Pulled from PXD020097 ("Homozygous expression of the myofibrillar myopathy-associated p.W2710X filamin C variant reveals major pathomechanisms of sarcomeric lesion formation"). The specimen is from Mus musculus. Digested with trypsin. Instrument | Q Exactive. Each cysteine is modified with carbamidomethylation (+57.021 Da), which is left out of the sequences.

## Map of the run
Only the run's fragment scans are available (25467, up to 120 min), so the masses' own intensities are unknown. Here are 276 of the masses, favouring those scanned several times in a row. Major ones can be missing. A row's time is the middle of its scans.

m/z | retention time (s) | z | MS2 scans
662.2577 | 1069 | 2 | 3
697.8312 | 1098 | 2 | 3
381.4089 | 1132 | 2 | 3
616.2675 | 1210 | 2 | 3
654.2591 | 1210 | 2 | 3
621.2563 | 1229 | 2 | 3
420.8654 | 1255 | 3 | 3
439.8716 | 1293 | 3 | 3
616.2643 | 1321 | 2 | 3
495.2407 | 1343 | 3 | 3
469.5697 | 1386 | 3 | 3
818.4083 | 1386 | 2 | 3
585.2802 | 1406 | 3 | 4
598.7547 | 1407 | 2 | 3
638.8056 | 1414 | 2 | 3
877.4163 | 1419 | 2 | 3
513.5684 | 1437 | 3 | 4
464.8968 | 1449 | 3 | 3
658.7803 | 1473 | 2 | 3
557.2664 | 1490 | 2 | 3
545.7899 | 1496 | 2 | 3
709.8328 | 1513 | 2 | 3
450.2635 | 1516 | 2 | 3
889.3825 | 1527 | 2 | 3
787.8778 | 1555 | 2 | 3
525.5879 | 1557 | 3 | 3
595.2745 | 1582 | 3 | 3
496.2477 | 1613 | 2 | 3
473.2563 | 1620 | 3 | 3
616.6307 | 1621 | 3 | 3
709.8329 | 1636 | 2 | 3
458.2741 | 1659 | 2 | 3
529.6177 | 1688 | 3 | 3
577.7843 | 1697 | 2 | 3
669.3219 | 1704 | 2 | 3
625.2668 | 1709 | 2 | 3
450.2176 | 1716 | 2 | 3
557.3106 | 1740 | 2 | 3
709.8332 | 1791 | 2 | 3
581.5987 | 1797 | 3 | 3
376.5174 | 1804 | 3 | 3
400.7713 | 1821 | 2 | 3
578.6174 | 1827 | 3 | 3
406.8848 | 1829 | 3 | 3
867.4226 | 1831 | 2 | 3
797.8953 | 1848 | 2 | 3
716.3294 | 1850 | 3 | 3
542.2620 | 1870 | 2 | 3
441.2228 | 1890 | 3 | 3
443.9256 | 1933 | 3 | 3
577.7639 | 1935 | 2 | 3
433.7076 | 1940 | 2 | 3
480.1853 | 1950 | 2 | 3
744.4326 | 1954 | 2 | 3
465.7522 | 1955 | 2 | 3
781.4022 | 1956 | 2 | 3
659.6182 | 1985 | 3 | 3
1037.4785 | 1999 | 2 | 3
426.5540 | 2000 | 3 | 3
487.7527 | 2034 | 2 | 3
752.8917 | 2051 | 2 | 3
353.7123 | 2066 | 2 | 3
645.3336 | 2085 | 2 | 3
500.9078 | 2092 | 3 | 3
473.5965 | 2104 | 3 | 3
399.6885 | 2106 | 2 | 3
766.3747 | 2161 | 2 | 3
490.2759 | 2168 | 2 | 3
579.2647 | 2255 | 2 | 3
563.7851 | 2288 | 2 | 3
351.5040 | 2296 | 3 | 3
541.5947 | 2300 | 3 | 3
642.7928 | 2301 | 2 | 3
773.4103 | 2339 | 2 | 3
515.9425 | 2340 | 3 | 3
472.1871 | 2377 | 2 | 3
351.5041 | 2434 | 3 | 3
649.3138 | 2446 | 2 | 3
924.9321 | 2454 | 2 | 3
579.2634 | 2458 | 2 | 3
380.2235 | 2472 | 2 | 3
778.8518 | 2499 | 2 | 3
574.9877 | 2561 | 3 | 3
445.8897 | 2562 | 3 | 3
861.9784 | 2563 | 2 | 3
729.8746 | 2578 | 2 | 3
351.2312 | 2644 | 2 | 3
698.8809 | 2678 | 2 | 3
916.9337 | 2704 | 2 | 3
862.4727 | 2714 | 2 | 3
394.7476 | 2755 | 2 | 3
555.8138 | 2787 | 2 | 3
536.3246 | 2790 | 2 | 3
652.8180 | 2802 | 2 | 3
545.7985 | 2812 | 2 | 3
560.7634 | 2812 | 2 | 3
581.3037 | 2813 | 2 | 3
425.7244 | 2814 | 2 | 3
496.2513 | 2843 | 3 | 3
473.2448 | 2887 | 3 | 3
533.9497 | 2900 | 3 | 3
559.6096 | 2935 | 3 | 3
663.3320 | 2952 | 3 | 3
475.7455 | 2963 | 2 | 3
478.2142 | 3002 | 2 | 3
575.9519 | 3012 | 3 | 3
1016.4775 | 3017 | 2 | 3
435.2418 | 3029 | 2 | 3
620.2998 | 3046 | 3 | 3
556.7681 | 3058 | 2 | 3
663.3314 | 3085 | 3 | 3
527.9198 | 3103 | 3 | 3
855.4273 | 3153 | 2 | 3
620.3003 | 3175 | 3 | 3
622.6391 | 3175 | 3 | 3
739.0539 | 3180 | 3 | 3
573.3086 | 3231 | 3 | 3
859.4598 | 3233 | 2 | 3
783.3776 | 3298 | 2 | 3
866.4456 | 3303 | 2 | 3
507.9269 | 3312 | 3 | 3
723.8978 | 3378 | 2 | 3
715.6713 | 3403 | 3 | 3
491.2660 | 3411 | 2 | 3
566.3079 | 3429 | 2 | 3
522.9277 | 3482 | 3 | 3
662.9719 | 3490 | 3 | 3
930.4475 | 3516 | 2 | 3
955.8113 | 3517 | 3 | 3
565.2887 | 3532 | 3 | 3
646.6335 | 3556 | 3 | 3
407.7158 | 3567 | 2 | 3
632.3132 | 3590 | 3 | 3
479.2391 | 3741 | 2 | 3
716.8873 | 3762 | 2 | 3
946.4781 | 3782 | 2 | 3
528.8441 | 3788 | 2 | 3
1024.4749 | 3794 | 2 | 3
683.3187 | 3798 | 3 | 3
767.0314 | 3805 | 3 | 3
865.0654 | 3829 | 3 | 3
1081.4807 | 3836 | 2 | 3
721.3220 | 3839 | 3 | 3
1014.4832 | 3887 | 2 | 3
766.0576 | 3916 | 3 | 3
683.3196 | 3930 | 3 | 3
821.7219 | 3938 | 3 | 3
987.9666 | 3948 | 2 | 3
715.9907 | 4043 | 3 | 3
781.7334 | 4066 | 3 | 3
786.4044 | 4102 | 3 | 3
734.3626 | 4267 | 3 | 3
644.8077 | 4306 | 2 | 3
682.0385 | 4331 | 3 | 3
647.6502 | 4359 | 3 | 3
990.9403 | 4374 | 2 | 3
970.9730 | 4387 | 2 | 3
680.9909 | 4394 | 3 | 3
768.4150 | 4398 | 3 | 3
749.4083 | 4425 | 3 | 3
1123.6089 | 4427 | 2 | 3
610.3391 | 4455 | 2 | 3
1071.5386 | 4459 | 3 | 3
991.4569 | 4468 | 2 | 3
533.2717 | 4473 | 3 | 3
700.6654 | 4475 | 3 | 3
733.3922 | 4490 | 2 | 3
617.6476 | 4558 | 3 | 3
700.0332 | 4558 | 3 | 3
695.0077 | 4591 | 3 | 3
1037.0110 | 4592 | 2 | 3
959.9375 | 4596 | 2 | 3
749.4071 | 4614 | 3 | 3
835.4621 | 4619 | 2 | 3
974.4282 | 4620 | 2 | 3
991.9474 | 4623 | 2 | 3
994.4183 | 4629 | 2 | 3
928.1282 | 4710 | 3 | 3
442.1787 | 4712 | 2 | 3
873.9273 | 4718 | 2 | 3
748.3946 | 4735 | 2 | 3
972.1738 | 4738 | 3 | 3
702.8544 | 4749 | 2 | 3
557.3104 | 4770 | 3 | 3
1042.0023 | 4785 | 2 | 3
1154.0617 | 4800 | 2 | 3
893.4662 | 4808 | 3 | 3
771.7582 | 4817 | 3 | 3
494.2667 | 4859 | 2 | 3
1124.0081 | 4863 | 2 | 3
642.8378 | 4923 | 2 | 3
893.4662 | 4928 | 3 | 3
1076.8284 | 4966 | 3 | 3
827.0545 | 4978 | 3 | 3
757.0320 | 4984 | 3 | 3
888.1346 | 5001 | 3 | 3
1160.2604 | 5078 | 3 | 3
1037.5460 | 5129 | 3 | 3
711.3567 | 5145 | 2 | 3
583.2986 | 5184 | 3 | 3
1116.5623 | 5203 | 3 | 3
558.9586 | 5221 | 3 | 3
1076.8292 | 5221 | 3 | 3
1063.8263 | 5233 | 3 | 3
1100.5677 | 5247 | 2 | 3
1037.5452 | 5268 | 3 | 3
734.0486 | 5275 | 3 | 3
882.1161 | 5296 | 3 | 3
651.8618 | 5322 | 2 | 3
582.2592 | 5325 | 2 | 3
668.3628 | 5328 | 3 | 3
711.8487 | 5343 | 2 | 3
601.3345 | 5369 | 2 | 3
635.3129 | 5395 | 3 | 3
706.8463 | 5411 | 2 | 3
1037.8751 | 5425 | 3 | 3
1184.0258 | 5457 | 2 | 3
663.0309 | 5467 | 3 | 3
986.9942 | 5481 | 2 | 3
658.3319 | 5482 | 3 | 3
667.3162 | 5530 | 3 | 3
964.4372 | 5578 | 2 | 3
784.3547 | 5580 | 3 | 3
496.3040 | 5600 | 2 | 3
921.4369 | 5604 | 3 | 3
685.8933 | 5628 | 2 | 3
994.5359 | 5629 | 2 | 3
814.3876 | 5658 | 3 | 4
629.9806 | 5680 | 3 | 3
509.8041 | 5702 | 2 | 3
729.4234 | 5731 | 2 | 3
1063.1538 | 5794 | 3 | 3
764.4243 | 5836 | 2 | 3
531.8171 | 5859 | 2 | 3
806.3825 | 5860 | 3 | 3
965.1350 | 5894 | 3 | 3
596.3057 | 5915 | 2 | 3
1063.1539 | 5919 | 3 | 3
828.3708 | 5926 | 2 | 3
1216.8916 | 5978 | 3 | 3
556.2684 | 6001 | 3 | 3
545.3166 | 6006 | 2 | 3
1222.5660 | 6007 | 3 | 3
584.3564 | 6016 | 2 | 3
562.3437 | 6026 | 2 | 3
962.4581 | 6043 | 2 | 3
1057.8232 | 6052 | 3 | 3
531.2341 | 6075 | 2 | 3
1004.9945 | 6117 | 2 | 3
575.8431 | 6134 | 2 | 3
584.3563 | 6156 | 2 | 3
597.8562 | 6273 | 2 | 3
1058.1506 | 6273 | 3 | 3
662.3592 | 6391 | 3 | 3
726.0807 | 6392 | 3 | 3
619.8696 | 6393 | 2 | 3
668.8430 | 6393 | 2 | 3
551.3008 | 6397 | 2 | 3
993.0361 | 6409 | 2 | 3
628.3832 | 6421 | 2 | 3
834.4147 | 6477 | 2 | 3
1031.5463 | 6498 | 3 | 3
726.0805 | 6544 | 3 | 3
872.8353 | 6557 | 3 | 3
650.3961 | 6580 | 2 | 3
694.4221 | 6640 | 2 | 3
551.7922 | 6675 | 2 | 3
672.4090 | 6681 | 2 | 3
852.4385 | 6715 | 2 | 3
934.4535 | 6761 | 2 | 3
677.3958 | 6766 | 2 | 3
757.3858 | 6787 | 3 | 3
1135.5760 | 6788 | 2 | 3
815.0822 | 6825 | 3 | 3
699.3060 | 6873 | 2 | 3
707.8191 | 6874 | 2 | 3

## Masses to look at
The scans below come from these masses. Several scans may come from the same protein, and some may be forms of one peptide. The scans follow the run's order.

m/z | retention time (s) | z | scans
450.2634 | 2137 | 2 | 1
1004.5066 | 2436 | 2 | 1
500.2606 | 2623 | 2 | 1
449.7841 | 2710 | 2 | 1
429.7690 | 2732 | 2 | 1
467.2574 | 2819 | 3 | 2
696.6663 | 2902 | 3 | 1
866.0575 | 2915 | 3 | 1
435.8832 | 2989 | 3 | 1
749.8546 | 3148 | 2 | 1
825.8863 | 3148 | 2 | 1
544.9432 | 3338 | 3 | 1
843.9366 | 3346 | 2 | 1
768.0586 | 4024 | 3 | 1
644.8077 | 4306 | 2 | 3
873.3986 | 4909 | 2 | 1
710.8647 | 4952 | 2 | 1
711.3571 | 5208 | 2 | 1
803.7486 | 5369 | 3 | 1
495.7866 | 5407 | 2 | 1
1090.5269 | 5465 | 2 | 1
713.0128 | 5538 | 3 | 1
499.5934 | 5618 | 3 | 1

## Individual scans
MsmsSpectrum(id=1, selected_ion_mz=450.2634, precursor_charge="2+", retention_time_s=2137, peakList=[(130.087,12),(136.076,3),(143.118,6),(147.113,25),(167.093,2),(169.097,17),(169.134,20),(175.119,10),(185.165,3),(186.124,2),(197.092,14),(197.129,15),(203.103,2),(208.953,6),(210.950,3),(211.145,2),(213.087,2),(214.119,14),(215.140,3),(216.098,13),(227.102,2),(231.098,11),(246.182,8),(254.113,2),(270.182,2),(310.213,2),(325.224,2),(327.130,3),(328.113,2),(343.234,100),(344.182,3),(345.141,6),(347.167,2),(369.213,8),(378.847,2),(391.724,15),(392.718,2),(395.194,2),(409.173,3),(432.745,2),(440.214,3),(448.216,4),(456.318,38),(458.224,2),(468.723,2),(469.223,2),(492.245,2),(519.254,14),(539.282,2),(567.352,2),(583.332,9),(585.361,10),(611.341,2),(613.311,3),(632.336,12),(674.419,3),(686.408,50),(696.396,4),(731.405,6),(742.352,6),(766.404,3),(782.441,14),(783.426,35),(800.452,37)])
Shortlist:
  VNTELPVK 0.99
Protein: Myomesin-1 (Myom1, Q62234)
Annotation: 130.087 -> y1-17, 147.113 -> y1, 169.134 -> internal PV-28, 186.124 -> a2, 197.092 -> b2-17, 197.129 -> internal PV, 203.103 -> internal TE-28, 211.145 -> internal LP, 213.087 -> internal TE-18, 214.119 -> b2, 216.098 -> internal NT, 231.098 -> internal TE, 246.182 -> y2, 310.213 -> internal LPV, 325.224 -> y3-18, 327.130 -> internal NTE-18, 343.234 -> y3, 344.182 -> internal TEL, 345.141 -> internal NTE, 391.724 -> y7-18^2, 456.318 -> y4, 458.224 -> internal NTEL, 539.282 -> b5-18, 567.352 -> y5-18, 585.361 -> y5, 686.408 -> y6, 782.441 -> y7-18, 783.426 -> y7-17, 800.452 -> y7
Probably mixed in: GIVIATGDR/2 at m/z 451.26, with 175.119 -> y1, 270.182 -> b3, 347.167 -> y3, 448.216 -> y4, 519.254 -> y5, 632.336 -> y6, 731.405 -> y7

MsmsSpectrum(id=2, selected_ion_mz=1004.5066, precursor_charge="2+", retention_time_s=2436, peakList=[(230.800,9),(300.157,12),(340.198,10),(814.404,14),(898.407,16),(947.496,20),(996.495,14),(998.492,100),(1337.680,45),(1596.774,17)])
Shortlist:
  DALLGSNPNKPSPPSSPSSR 0.60
Protein: Myomesin-1 (Myom1, Q62234), if the peptide is right
Annotation: 300.157 -> b3, 340.198 -> internal PNK, 814.404 -> y8, 998.492 -> y10, 1337.680 -> y13

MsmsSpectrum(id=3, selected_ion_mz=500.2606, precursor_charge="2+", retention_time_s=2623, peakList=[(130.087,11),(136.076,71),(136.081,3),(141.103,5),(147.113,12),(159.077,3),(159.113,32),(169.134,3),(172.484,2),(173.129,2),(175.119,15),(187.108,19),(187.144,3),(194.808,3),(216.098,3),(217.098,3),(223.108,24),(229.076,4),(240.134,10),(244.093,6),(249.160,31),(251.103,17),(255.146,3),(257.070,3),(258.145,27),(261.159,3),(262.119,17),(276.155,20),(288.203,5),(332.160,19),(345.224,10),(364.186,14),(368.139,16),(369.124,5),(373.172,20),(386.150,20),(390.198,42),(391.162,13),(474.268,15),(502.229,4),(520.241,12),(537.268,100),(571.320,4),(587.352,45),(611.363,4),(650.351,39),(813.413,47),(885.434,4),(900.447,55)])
Shortlist:
  VSYIFNEK 0.99
Protein: Myomesin-1 (Myom1, Q62234)
Annotation: 130.087 -> y1-17, 136.076 -> Imm-Y, 147.113 -> y1, 159.113 -> a2, 187.108 -> b2, 216.098 -> internal NE-28, 223.108 -> internal SY-28, 244.093 -> internal NE, 251.103 -> internal SY, 258.145 -> y2-18, 261.159 -> internal IF, 262.119 -> internal FN, 276.155 -> y2, 332.160 -> b3-18, 364.186 -> internal SYI, 373.172 -> y3-17, 390.198 -> y3, 391.162 -> internal FNE, 520.241 -> y4-17, 537.268 -> y4, 650.351 -> y5, 813.413 -> y6, 900.447 -> y7

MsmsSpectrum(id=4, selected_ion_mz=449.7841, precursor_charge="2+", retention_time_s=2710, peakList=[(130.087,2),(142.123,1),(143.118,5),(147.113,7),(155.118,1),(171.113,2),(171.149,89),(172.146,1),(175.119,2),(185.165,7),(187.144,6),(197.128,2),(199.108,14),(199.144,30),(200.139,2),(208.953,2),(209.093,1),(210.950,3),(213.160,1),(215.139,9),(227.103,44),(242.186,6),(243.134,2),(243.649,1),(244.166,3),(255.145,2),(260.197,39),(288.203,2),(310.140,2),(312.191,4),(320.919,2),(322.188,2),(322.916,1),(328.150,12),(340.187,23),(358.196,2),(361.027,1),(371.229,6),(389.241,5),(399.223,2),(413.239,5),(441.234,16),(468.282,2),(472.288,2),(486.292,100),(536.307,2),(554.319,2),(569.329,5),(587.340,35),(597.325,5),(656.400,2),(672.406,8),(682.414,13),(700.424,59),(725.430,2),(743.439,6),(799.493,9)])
Shortlist:
  VVITPEIK 0.99
Protein: Myomesin-1 (Myom1, Q62234)
Annotation: 130.087 -> y1-17, 147.113 -> y1, 171.113 -> internal TP-28, 171.149 -> a2, 185.165 -> internal VI-28, 187.144 -> internal IT-28, 197.128 -> internal IT-18, 199.108 -> internal TP, 199.144 -> b2, 209.093 -> internal PE-18, 213.160 -> internal VI, 215.139 -> internal IT, 227.103 -> internal PE, 242.186 -> y2-18, 243.134 -> internal EI, 243.649 -> y4^2, 260.197 -> y2, 310.140 -> internal TPE-18, 312.191 -> internal ITP, 328.150 -> internal TPE, 340.187 -> internal PEI, 371.229 -> y3-18, 389.241 -> y3, 441.234 -> internal ITPE, 468.282 -> y4-18, 486.292 -> y4, 569.329 -> y5-18, 587.340 -> y5, 682.414 -> y6-18, 700.424 -> y6, 799.493 -> y7

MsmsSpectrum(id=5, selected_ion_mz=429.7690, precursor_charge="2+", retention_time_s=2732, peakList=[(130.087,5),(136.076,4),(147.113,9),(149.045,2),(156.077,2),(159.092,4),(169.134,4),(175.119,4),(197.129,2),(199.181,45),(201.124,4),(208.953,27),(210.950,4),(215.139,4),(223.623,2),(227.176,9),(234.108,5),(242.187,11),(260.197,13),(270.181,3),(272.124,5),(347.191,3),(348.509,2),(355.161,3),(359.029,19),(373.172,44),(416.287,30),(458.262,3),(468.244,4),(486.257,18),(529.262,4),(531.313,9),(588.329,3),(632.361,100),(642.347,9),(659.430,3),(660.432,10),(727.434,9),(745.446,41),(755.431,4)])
Shortlist:
  ILTDK[Formyl]LK 0.90
Protein: Tropomyosin alpha-3 chain (Tpm3, P21107)
Annotation: 130.087 -> y1-17, 147.113 -> y1, 197.129 -> internal LT-18, 199.181 -> a2, 215.139 -> internal LT, 227.176 -> b2, 242.187 -> y2-18, 260.197 -> y2, 270.181 -> internal K[Formyl]L, 272.124 -> internal DK[Formyl], 355.161 -> internal TDK[Formyl]-18, 373.172 -> internal TDK[Formyl], 416.287 -> y3, 486.257 -> internal LTDK[Formyl], 531.313 -> y4, 632.361 -> y5, 727.434 -> y6-18, 745.446 -> y6

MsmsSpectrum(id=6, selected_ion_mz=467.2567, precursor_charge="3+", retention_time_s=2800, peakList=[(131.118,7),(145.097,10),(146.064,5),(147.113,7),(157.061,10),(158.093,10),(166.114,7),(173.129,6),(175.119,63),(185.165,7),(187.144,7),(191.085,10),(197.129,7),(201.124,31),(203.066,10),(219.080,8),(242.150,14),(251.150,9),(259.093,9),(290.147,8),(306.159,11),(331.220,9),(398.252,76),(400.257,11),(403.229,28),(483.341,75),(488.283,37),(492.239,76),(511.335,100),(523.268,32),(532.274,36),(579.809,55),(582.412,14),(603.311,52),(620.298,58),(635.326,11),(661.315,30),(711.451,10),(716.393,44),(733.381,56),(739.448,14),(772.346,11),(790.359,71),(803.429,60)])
Shortlist:
  RIQLVEEELDR 0.99
Protein: Tropomyosin alpha-3 chain (Tpm3, P21107) (or a close relative)
Annotation: 158.093 -> y1-17, 175.119 -> y1, 290.147 -> y2, 398.252 -> b3, 403.229 -> y3, 483.341 -> a4, 511.335 -> b4, 532.274 -> y4, 661.315 -> y5, 711.451 -> a6, 739.448 -> b6, 772.346 -> y6-18, 790.359 -> y6

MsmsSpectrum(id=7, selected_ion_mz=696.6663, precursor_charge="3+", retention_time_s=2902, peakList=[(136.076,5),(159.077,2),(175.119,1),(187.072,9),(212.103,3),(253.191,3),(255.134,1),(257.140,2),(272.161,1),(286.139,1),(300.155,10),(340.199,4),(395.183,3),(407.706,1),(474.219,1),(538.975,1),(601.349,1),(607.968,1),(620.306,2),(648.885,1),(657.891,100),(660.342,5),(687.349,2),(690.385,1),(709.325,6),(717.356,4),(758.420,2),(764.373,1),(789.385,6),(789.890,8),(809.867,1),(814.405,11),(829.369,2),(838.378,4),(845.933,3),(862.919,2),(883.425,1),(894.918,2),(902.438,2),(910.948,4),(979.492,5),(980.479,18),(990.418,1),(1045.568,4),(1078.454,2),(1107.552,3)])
Shortlist:
  DALLGSNPNKPS[Phospho]PPSSPSSR 0.98
Protein: Myomesin-1 (Myom1, Q62234)
Annotation: 159.077 -> a2, 175.119 -> y1, 187.072 -> b2, 272.161 -> a3, 300.155 -> b3, 340.199 -> internal PNK, 407.706 -> y8^2, 620.306 -> y6, 660.342 -> y13-98^2, 709.325 -> y13^2, 717.356 -> y7, 789.385 -> y16-98^2, 789.890 -> y16-98^2 isotope, 809.867 -> y15^2, 814.405 -> y8, 829.369 -> y16-18^2, 838.378 -> y16^2, 845.933 -> y17-98^2, 883.425 -> y9-98, 894.918 -> y17^2, 980.479 -> y10-98, 1078.454 -> y10

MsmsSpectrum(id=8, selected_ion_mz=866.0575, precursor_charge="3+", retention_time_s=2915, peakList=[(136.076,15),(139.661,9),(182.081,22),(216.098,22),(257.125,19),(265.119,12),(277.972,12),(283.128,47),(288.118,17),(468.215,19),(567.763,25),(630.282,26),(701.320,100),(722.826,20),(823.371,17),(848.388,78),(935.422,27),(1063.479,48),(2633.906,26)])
Shortlist:
  RQESEAFSQASATSYQQQASQTY 0.90
Protein: Myomesin-1 (Myom1, Q62234)
Annotation: 136.076 -> Imm-Y, 182.081 -> y1, 216.098 -> internal SQ, 257.125 -> internal QQ, 265.119 -> y2-18, 283.128 -> y2, 288.118 -> internal SEA, 468.215 -> b8^2, 567.763 -> b10^2, 630.282 -> b5, 701.320 -> b6, 848.388 -> b7, 935.422 -> b8, 1063.479 -> b9

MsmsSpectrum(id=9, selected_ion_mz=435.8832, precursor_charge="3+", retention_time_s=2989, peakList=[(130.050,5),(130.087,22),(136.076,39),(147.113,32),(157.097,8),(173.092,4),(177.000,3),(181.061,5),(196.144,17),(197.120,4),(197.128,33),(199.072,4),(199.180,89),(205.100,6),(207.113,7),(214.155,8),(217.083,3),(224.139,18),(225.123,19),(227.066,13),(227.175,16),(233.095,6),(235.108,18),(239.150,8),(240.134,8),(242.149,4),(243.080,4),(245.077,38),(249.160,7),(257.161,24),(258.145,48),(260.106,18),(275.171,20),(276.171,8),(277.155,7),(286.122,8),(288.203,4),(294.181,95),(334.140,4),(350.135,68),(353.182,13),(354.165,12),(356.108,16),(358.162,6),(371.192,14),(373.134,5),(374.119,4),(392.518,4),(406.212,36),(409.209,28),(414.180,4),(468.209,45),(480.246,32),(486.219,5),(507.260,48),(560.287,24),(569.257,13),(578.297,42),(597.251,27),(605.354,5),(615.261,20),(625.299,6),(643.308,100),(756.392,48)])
Shortlist:
  QLEDELATMQK 0.99
Protein: Tropomyosin alpha-3 chain (Tpm3, P21107)
Annotation: 130.087 -> y1-17, 147.113 -> y1, 214.155 -> a2, 224.139 -> b2-18, 225.123 -> b2-17, 242.149 -> b2, 257.161 -> y2-18, 258.145 -> y2-17, 275.171 -> y2, 353.182 -> b3-18, 354.165 -> b3-17, 356.108 -> internal EDE-18, 358.162 -> internal LED, 371.192 -> b3, 374.119 -> internal EDE, 406.212 -> y3, 468.209 -> b4-18, 486.219 -> b4, 507.260 -> y4, 560.287 -> y5-18, 578.297 -> y5, 597.251 -> b5-18, 615.261 -> b5
Probably mixed in: ILYADFK/2 at m/z 435.24, with 227.175 -> b2, 294.181 -> y2, 409.209 -> y3, 480.246 -> y4, 643.308 -> y5, 756.392 -> y6

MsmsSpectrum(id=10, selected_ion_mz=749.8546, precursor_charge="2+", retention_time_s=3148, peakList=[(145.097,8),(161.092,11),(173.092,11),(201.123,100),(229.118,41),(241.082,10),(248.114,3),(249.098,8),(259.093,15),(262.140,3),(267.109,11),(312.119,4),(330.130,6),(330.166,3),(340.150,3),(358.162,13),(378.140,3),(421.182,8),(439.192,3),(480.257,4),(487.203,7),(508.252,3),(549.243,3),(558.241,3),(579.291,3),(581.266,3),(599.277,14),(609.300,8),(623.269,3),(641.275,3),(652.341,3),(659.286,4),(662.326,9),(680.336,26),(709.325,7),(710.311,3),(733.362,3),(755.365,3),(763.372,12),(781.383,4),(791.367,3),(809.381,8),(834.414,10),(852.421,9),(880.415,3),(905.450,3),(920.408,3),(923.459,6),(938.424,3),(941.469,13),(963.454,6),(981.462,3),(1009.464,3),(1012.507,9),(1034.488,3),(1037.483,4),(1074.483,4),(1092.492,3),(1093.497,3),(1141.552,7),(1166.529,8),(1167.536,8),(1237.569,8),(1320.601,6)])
Shortlist: no reliable match

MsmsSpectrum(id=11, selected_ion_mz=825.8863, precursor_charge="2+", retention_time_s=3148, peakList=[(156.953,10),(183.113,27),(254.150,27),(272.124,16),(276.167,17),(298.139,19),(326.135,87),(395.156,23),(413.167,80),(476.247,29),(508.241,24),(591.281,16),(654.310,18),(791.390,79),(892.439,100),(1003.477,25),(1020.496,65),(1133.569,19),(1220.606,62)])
Shortlist: unidentified

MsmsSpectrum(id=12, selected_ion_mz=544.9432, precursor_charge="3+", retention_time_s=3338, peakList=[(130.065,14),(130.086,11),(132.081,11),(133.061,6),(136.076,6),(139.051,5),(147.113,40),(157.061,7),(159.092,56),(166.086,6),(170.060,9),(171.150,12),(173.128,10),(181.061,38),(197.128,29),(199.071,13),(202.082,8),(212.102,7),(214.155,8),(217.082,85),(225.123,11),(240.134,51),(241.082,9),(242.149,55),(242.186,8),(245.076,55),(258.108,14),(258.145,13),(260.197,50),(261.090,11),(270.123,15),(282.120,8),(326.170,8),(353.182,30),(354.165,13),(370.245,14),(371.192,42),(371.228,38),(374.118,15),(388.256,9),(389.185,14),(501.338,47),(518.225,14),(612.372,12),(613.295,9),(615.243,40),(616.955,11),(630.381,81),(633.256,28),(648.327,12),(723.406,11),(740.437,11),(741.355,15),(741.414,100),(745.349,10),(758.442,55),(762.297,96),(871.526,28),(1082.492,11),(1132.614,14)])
Shortlist:
  DEEKMELQEIQLK 0.50
  DEEKMEIQEIQLK 0.50
Protein: Tropomyosin alpha-3 chain (Tpm3, P21107) (or a close relative)
Annotation for the first candidate: 130.086 -> y1-17, 147.113 -> y1, 214.155 -> internal LQ-28, 217.082 -> a2, 240.134 -> internal EK-18, 242.149 -> internal LQ, 242.186 -> y2-18, 245.076 -> b2, 258.108 -> internal QE, 258.145 -> internal EK, 260.197 -> y2, 261.090 -> internal ME, 353.182 -> internal ELQ-18, 370.245 -> y3-18, 371.192 -> internal ELQ, 371.228 -> y3-17, 374.118 -> b3, 388.256 -> y3, 389.185 -> internal EKM, 501.338 -> y4, 518.225 -> internal EEKM, 612.372 -> y5-18, 615.243 -> b5-18, 630.381 -> y5, 633.256 -> b5, 740.437 -> y6-18, 741.414 -> y6-17, 758.442 -> y6, 762.297 -> b6, 871.526 -> y7

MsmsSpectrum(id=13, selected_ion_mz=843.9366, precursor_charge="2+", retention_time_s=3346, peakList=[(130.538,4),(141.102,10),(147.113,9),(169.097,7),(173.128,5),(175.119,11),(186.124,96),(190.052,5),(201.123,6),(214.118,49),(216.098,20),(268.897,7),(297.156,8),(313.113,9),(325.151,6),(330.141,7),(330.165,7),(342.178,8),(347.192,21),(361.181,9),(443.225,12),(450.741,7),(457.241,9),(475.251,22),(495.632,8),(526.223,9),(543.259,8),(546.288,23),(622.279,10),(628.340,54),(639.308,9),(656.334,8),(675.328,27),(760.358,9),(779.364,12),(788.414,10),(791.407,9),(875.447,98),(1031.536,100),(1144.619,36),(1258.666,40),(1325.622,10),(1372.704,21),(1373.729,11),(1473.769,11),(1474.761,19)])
Shortlist:
  NVTNNLK[Formyl]SLEAQAEK 0.90
Protein: Tropomyosin alpha-3 chain (Tpm3, P21107)
Annotation: 147.113 -> y1, 173.128 -> internal VT-28, 186.124 -> a2, 201.123 -> internal VT, 214.118 -> b2, 216.098 -> internal TN, 297.156 -> b3-18, 330.141 -> internal TNN, 330.165 -> y3-17, 342.178 -> internal NNL, 347.192 -> y3, 443.225 -> internal TNNL, 457.241 -> y4-18, 475.251 -> y4, 526.223 -> b5-17, 546.288 -> y5, 628.340 -> a6, 639.308 -> b6-17, 656.334 -> b6, 675.328 -> y6, 788.414 -> y7, 875.447 -> y8, 1031.536 -> y9, 1144.619 -> y10, 1258.666 -> y11, 1372.704 -> y12

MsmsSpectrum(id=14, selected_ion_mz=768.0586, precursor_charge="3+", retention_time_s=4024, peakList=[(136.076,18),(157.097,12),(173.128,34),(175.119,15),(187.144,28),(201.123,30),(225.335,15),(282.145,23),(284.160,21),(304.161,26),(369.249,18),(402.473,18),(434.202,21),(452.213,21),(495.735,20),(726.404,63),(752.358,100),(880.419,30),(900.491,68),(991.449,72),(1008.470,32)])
Shortlist: no reliable match

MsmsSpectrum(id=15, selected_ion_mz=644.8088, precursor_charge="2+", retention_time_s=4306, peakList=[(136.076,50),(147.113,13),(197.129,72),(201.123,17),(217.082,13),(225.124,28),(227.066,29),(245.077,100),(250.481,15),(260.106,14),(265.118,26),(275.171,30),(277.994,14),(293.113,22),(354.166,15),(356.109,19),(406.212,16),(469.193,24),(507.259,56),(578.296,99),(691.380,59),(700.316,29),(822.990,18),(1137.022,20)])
Compared with scan 9, the neutral mass is about 17.02 Da lighter. Shared peaks include scan 9's y1, y2, y3, y4 and y5. Shifted by that mass: that scan's b2 to 225.124, b3 to 354.166, b4 to 469.193.
Shortlist:
  [Gln->pyro-Glu]-QLEDELATMQK 0.99
Protein: Tropomyosin alpha-3 chain (Tpm3, P21107)
Annotation: 147.113 -> y1, 197.129 -> a2, 217.082 -> internal ED-28, 225.124 -> b2, 227.066 -> internal ED-18, 245.077 -> internal ED, 260.106 -> internal MQ, 275.171 -> y2, 354.166 -> b3, 406.212 -> y3, 469.193 -> b4, 507.259 -> y4, 578.296 -> y5, 691.380 -> y6

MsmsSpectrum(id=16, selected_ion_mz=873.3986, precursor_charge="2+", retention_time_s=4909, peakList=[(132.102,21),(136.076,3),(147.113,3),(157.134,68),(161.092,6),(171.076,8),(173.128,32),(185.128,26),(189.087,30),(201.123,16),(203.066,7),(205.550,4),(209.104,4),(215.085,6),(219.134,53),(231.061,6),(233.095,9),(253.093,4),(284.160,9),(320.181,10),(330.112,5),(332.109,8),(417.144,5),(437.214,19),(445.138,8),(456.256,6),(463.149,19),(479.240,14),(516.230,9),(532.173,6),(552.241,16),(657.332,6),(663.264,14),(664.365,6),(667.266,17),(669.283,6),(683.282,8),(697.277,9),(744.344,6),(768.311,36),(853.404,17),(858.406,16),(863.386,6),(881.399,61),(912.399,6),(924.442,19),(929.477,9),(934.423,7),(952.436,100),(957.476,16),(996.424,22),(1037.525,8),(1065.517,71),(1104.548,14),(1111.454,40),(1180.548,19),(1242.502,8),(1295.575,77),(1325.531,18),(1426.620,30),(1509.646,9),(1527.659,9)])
Shortlist:
  AISDELDHALN[Deamidated]DMTSI 0.99
Protein: Tropomyosin alpha-3 chain (Tpm3, P21107)
Annotation: 132.102 -> y1, 157.134 -> a2, 161.092 -> internal TS-28, 171.076 -> internal TS-18, 185.128 -> b2, 189.087 -> internal TS, 201.123 -> y2-18, 203.066 -> internal SD, 209.104 -> internal HA, 215.085 -> internal MT-18, 219.134 -> y2, 231.061 -> internal N[Deamidated]D, 233.095 -> internal MT, 253.093 -> internal DH, 320.181 -> y3, 332.109 -> internal SDE, 437.214 -> internal LDHA, 463.149 -> internal N[Deamidated]DMT, 516.230 -> b5, 663.264 -> y6-18, 744.344 -> b7, 853.404 -> a8, 863.386 -> b8-18, 881.399 -> b8, 924.442 -> a9, 934.423 -> b9-18, 952.436 -> b9, 1037.525 -> a10, 1065.517 -> b10, 1180.548 -> b11, 1295.575 -> b12, 1426.620 -> b13, 1509.646 -> b14-18, 1527.659 -> b14

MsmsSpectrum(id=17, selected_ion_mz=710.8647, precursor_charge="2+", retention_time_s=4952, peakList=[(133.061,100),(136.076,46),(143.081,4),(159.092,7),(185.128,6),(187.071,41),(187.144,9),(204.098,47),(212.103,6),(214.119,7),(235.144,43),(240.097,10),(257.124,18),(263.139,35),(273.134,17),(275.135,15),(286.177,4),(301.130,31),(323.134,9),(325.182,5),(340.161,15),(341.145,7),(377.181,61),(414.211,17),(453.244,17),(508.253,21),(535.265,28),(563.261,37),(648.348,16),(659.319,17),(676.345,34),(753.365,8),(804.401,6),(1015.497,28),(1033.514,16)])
Shortlist:
  YVNWIQQTIAAN 0.99
Protein: Trypsin (P00761, Sus scrofa), a common contaminant
Annotation: 133.061 -> y1, 136.076 -> Imm-Y, 143.081 -> internal AA, 159.092 -> Imm-W, 185.128 -> internal IA, 187.071 -> y2-17, 204.098 -> y2, 214.119 -> internal VN, 235.144 -> a2, 257.124 -> y3-18, 263.139 -> b2, 273.134 -> internal NW-28, 275.135 -> y3, 286.177 -> internal TIA, 301.130 -> internal NW, 377.181 -> b3, 414.211 -> internal NWI, 535.265 -> a4, 563.261 -> b4, 648.348 -> a5, 659.319 -> b5-17, 676.345 -> b5, 804.401 -> b6, 1015.497 -> b8-18, 1033.514 -> b8

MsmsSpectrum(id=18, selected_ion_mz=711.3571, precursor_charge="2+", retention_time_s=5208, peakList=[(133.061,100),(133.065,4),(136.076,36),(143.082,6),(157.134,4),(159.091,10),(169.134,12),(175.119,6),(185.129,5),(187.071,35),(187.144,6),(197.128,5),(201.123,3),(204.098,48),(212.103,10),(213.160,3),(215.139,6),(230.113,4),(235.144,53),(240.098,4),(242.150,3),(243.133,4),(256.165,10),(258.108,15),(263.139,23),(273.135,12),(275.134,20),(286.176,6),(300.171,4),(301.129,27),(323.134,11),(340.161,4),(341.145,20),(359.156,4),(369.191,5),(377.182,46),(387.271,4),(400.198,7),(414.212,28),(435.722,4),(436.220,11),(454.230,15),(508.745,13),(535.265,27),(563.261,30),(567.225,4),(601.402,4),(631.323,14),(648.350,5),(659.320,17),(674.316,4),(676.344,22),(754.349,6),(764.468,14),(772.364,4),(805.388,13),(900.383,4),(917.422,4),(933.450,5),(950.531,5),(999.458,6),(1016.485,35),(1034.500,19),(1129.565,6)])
Compared with scan 17, this peptide measures about 0.98 Da heavier. The peaks in common include scan 17's b2, b3, b4, b5, y1, y2 and y3. Moved by the same mass: that scan's b6 to 805.388, b8 to 1034.500.
Shortlist:
  YVNWIQ[Deamidated]QTIAAN 0.95
Protein: Trypsin (P00761, Sus scrofa), a common contaminant
Annotation: 133.061 -> y1, 136.076 -> Imm-Y, 143.082 -> internal AA, 157.134 -> internal IA-28, 159.091 -> Imm-W, 185.129 -> internal IA, 187.071 -> y2-17, 187.144 -> internal TI-28, 197.128 -> internal TI-18, 204.098 -> y2, 212.103 -> internal QT-18, 215.139 -> internal TI, 230.113 -> internal QT, 235.144 -> a2, 243.133 -> internal IQ[Deamidated], 256.165 -> internal IAA, 258.108 -> y3-17, 263.139 -> b2, 273.135 -> internal NW-28, 275.134 -> y3, 286.176 -> internal TIA, 300.171 -> internal WI, 301.129 -> internal NW, 341.145 -> internal Q[Deamidated]QT-18, 359.156 -> internal Q[Deamidated]QT, 377.182 -> b3, 400.198 -> internal VNW, 414.212 -> internal NWI, 535.265 -> a4, 563.261 -> b4, 648.350 -> a5, 659.320 -> b5-17, 676.344 -> b5, 805.388 -> b6, 933.450 -> b7, 1016.485 -> b8-18, 1034.500 -> b8, 1129.565 -> b9-18

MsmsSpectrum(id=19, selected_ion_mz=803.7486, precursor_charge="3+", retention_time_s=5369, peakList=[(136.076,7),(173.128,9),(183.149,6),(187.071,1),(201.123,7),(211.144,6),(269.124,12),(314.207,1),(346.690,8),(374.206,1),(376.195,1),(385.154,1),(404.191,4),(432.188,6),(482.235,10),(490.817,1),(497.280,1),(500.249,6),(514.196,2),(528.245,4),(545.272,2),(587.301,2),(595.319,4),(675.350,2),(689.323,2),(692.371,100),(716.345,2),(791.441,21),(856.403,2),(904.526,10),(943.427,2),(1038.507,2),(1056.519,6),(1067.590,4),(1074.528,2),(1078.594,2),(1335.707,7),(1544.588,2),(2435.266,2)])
Shortlist:
  SLLSGEETGSLPGNYLVPIYSGR 0.99
Protein: Myomesin-1 (Myom1, Q62234)
Annotation: 136.076 -> Imm-Y, 173.128 -> a2, 183.149 -> internal LP-28, 187.071 -> internal GE, 201.123 -> b2, 211.144 -> internal LP, 269.124 -> internal PGN, 314.207 -> b3, 346.690 -> y6^2, 374.206 -> internal PIY, 432.188 -> internal PGNY, 482.235 -> y4, 545.272 -> internal PGNYL, 587.301 -> b6, 595.319 -> y5, 675.350 -> y6-17, 692.371 -> y6, 716.345 -> b7, 791.441 -> y7, 856.403 -> b9-18, 904.526 -> y8, 943.427 -> b10-18, 1056.519 -> b11-18, 1067.590 -> y9, 1074.528 -> b11, 1335.707 -> y12

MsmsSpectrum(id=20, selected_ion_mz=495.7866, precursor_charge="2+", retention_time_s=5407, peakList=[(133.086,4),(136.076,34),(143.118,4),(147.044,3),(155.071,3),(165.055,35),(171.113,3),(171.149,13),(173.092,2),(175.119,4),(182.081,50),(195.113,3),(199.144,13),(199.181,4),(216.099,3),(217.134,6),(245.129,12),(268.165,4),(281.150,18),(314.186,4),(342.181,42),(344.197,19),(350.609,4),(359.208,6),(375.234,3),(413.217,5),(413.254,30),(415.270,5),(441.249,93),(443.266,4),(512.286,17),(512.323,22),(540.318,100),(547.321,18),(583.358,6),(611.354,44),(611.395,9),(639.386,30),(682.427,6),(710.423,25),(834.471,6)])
Shortlist:
  VAPPFVVVY 0.99
Protein: Cytochrome b-c1 complex subunit 8 (Uqcrq, Q9CQ69)
Annotation: 136.076 -> Imm-Y, 143.118 -> a2, 171.113 -> b2, 182.081 -> y1, 268.165 -> b3, 281.150 -> y2, 342.181 -> internal PPF, 344.197 -> internal PFV, 413.217 -> internal APPF, 441.249 -> internal PPFV, 443.266 -> internal PFVV, 512.286 -> b5, 540.318 -> internal PPFVV, 583.358 -> a6, 611.354 -> b6, 639.386 -> internal PPFVVV, 682.427 -> a7, 710.423 -> b7

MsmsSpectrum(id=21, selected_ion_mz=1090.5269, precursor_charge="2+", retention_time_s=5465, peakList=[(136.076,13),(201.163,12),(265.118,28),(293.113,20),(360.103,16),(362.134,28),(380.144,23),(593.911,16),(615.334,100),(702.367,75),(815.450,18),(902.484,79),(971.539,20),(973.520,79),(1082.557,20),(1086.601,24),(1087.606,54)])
Shortlist:
  YESIDEDELLASLSPEELK 0.90
Protein: Leiomodin-2 (Lmod2, Q3UHZ5)
Annotation: 136.076 -> Imm-Y, 265.118 -> a2, 293.113 -> b2, 360.103 -> internal DED, 362.134 -> b3-18, 380.144 -> b3, 615.334 -> y5, 702.367 -> y6, 815.450 -> y7, 902.484 -> y8, 973.520 -> y9, 1086.601 -> y10

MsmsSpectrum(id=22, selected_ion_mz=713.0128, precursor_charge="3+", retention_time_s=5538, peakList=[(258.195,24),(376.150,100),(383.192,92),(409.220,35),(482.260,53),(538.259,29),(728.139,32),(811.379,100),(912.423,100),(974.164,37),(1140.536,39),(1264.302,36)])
Shortlist:
  DPVAVPSAPYDITCLESFR 0.90
Protein: Myomesin-1 (Myom1, Q62234)
Annotation: 376.150 -> internal PYD, 383.192 -> b4, 409.220 -> y3, 482.260 -> b5, 538.259 -> y4, 811.379 -> y6, 912.423 -> y7, 1140.536 -> y9

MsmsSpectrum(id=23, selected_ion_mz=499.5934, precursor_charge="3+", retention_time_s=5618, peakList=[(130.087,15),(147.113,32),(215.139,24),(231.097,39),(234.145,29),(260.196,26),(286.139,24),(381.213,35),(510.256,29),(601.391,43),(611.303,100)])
Shortlist:
  DGICTLLITEFSK 0.99
Protein: Myomesin-1 (Myom1, Q62234)
Annotation: 130.087 -> y1-17, 147.113 -> y1, 215.139 -> internal TL, 231.097 -> internal TE, 234.145 -> y2, 286.139 -> b3, 381.213 -> y3, 510.256 -> y4, 611.303 -> y5

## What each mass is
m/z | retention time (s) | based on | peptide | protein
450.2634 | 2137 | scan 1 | VNTELPVK | Myom1
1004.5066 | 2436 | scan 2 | DALLGSNPNKPSPPSSPSSR (uncertain) | Myom1, if the peptide is right
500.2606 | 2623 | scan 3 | VSYIFNEK | Myom1
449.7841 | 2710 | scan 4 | VVITPEIK | Myom1
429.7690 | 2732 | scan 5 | ILTDK[Formyl]LK | Tpm3
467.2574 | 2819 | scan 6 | RIQLVEEELDR | Tpm3 (or a close relative)
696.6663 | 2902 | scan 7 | DALLGSNPNKPS[Phospho]PPSSPSSR | Myom1
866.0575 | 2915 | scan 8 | RQESEAFSQASATSYQQQASQTY | Myom1
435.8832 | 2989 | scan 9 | QLEDELATMQK | Tpm3
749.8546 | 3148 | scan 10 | unknown | -
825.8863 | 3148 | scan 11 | unknown | -
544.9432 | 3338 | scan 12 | DEEKMELQEIQLK (I or L uncertain) | Tpm3 (or a close relative)
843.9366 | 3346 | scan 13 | NVTNNLK[Formyl]SLEAQAEK | Tpm3
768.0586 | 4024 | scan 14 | unknown | -
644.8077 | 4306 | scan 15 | [Gln->pyro-Glu]-QLEDELATMQK | Tpm3
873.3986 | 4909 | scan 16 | AISDELDHALN[Deamidated]DMTSI | Tpm3
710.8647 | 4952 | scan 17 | YVNWIQQTIAAN | Trypsin (P00761) of Sus scrofa, a contaminant
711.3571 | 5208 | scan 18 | YVNWIQ[Deamidated]QTIAAN | Trypsin (P00761) of Sus scrofa, a contaminant
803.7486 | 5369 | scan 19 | SLLSGEETGSLPGNYLVPIYSGR | Myom1
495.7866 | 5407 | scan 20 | VAPPFVVVY | Uqcrq
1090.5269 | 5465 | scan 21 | YESIDEDELLASLSPEELK | Lmod2
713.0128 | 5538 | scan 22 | DPVAVPSAPYDITCLESFR | Myom1
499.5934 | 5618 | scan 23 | DGICTLLITEFSK | Myom1

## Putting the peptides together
- Scans 1, 3, 4, 7, 8, 19, 22 and 23: 8 peptides of Myomesin-1 (Myom1, Q62234). These scans cover residues 55-77, 133-155, 408-415, 666-673, 852-871, 911-929, 1257-1264 and 1390-1402 of its 1667 residues. Scan 2 may belong here too.
- Scans 5, 6, 9, 12, 13, 15 and 16: 6 peptides of Tropomyosin alpha-3 chain (Tpm3, P21107). These scans cover residues 39-49, 92-102, 138-150, 200-214, 228-234 and 270-285 of its 285 residues. 2 of the peptides could also come from a close relative.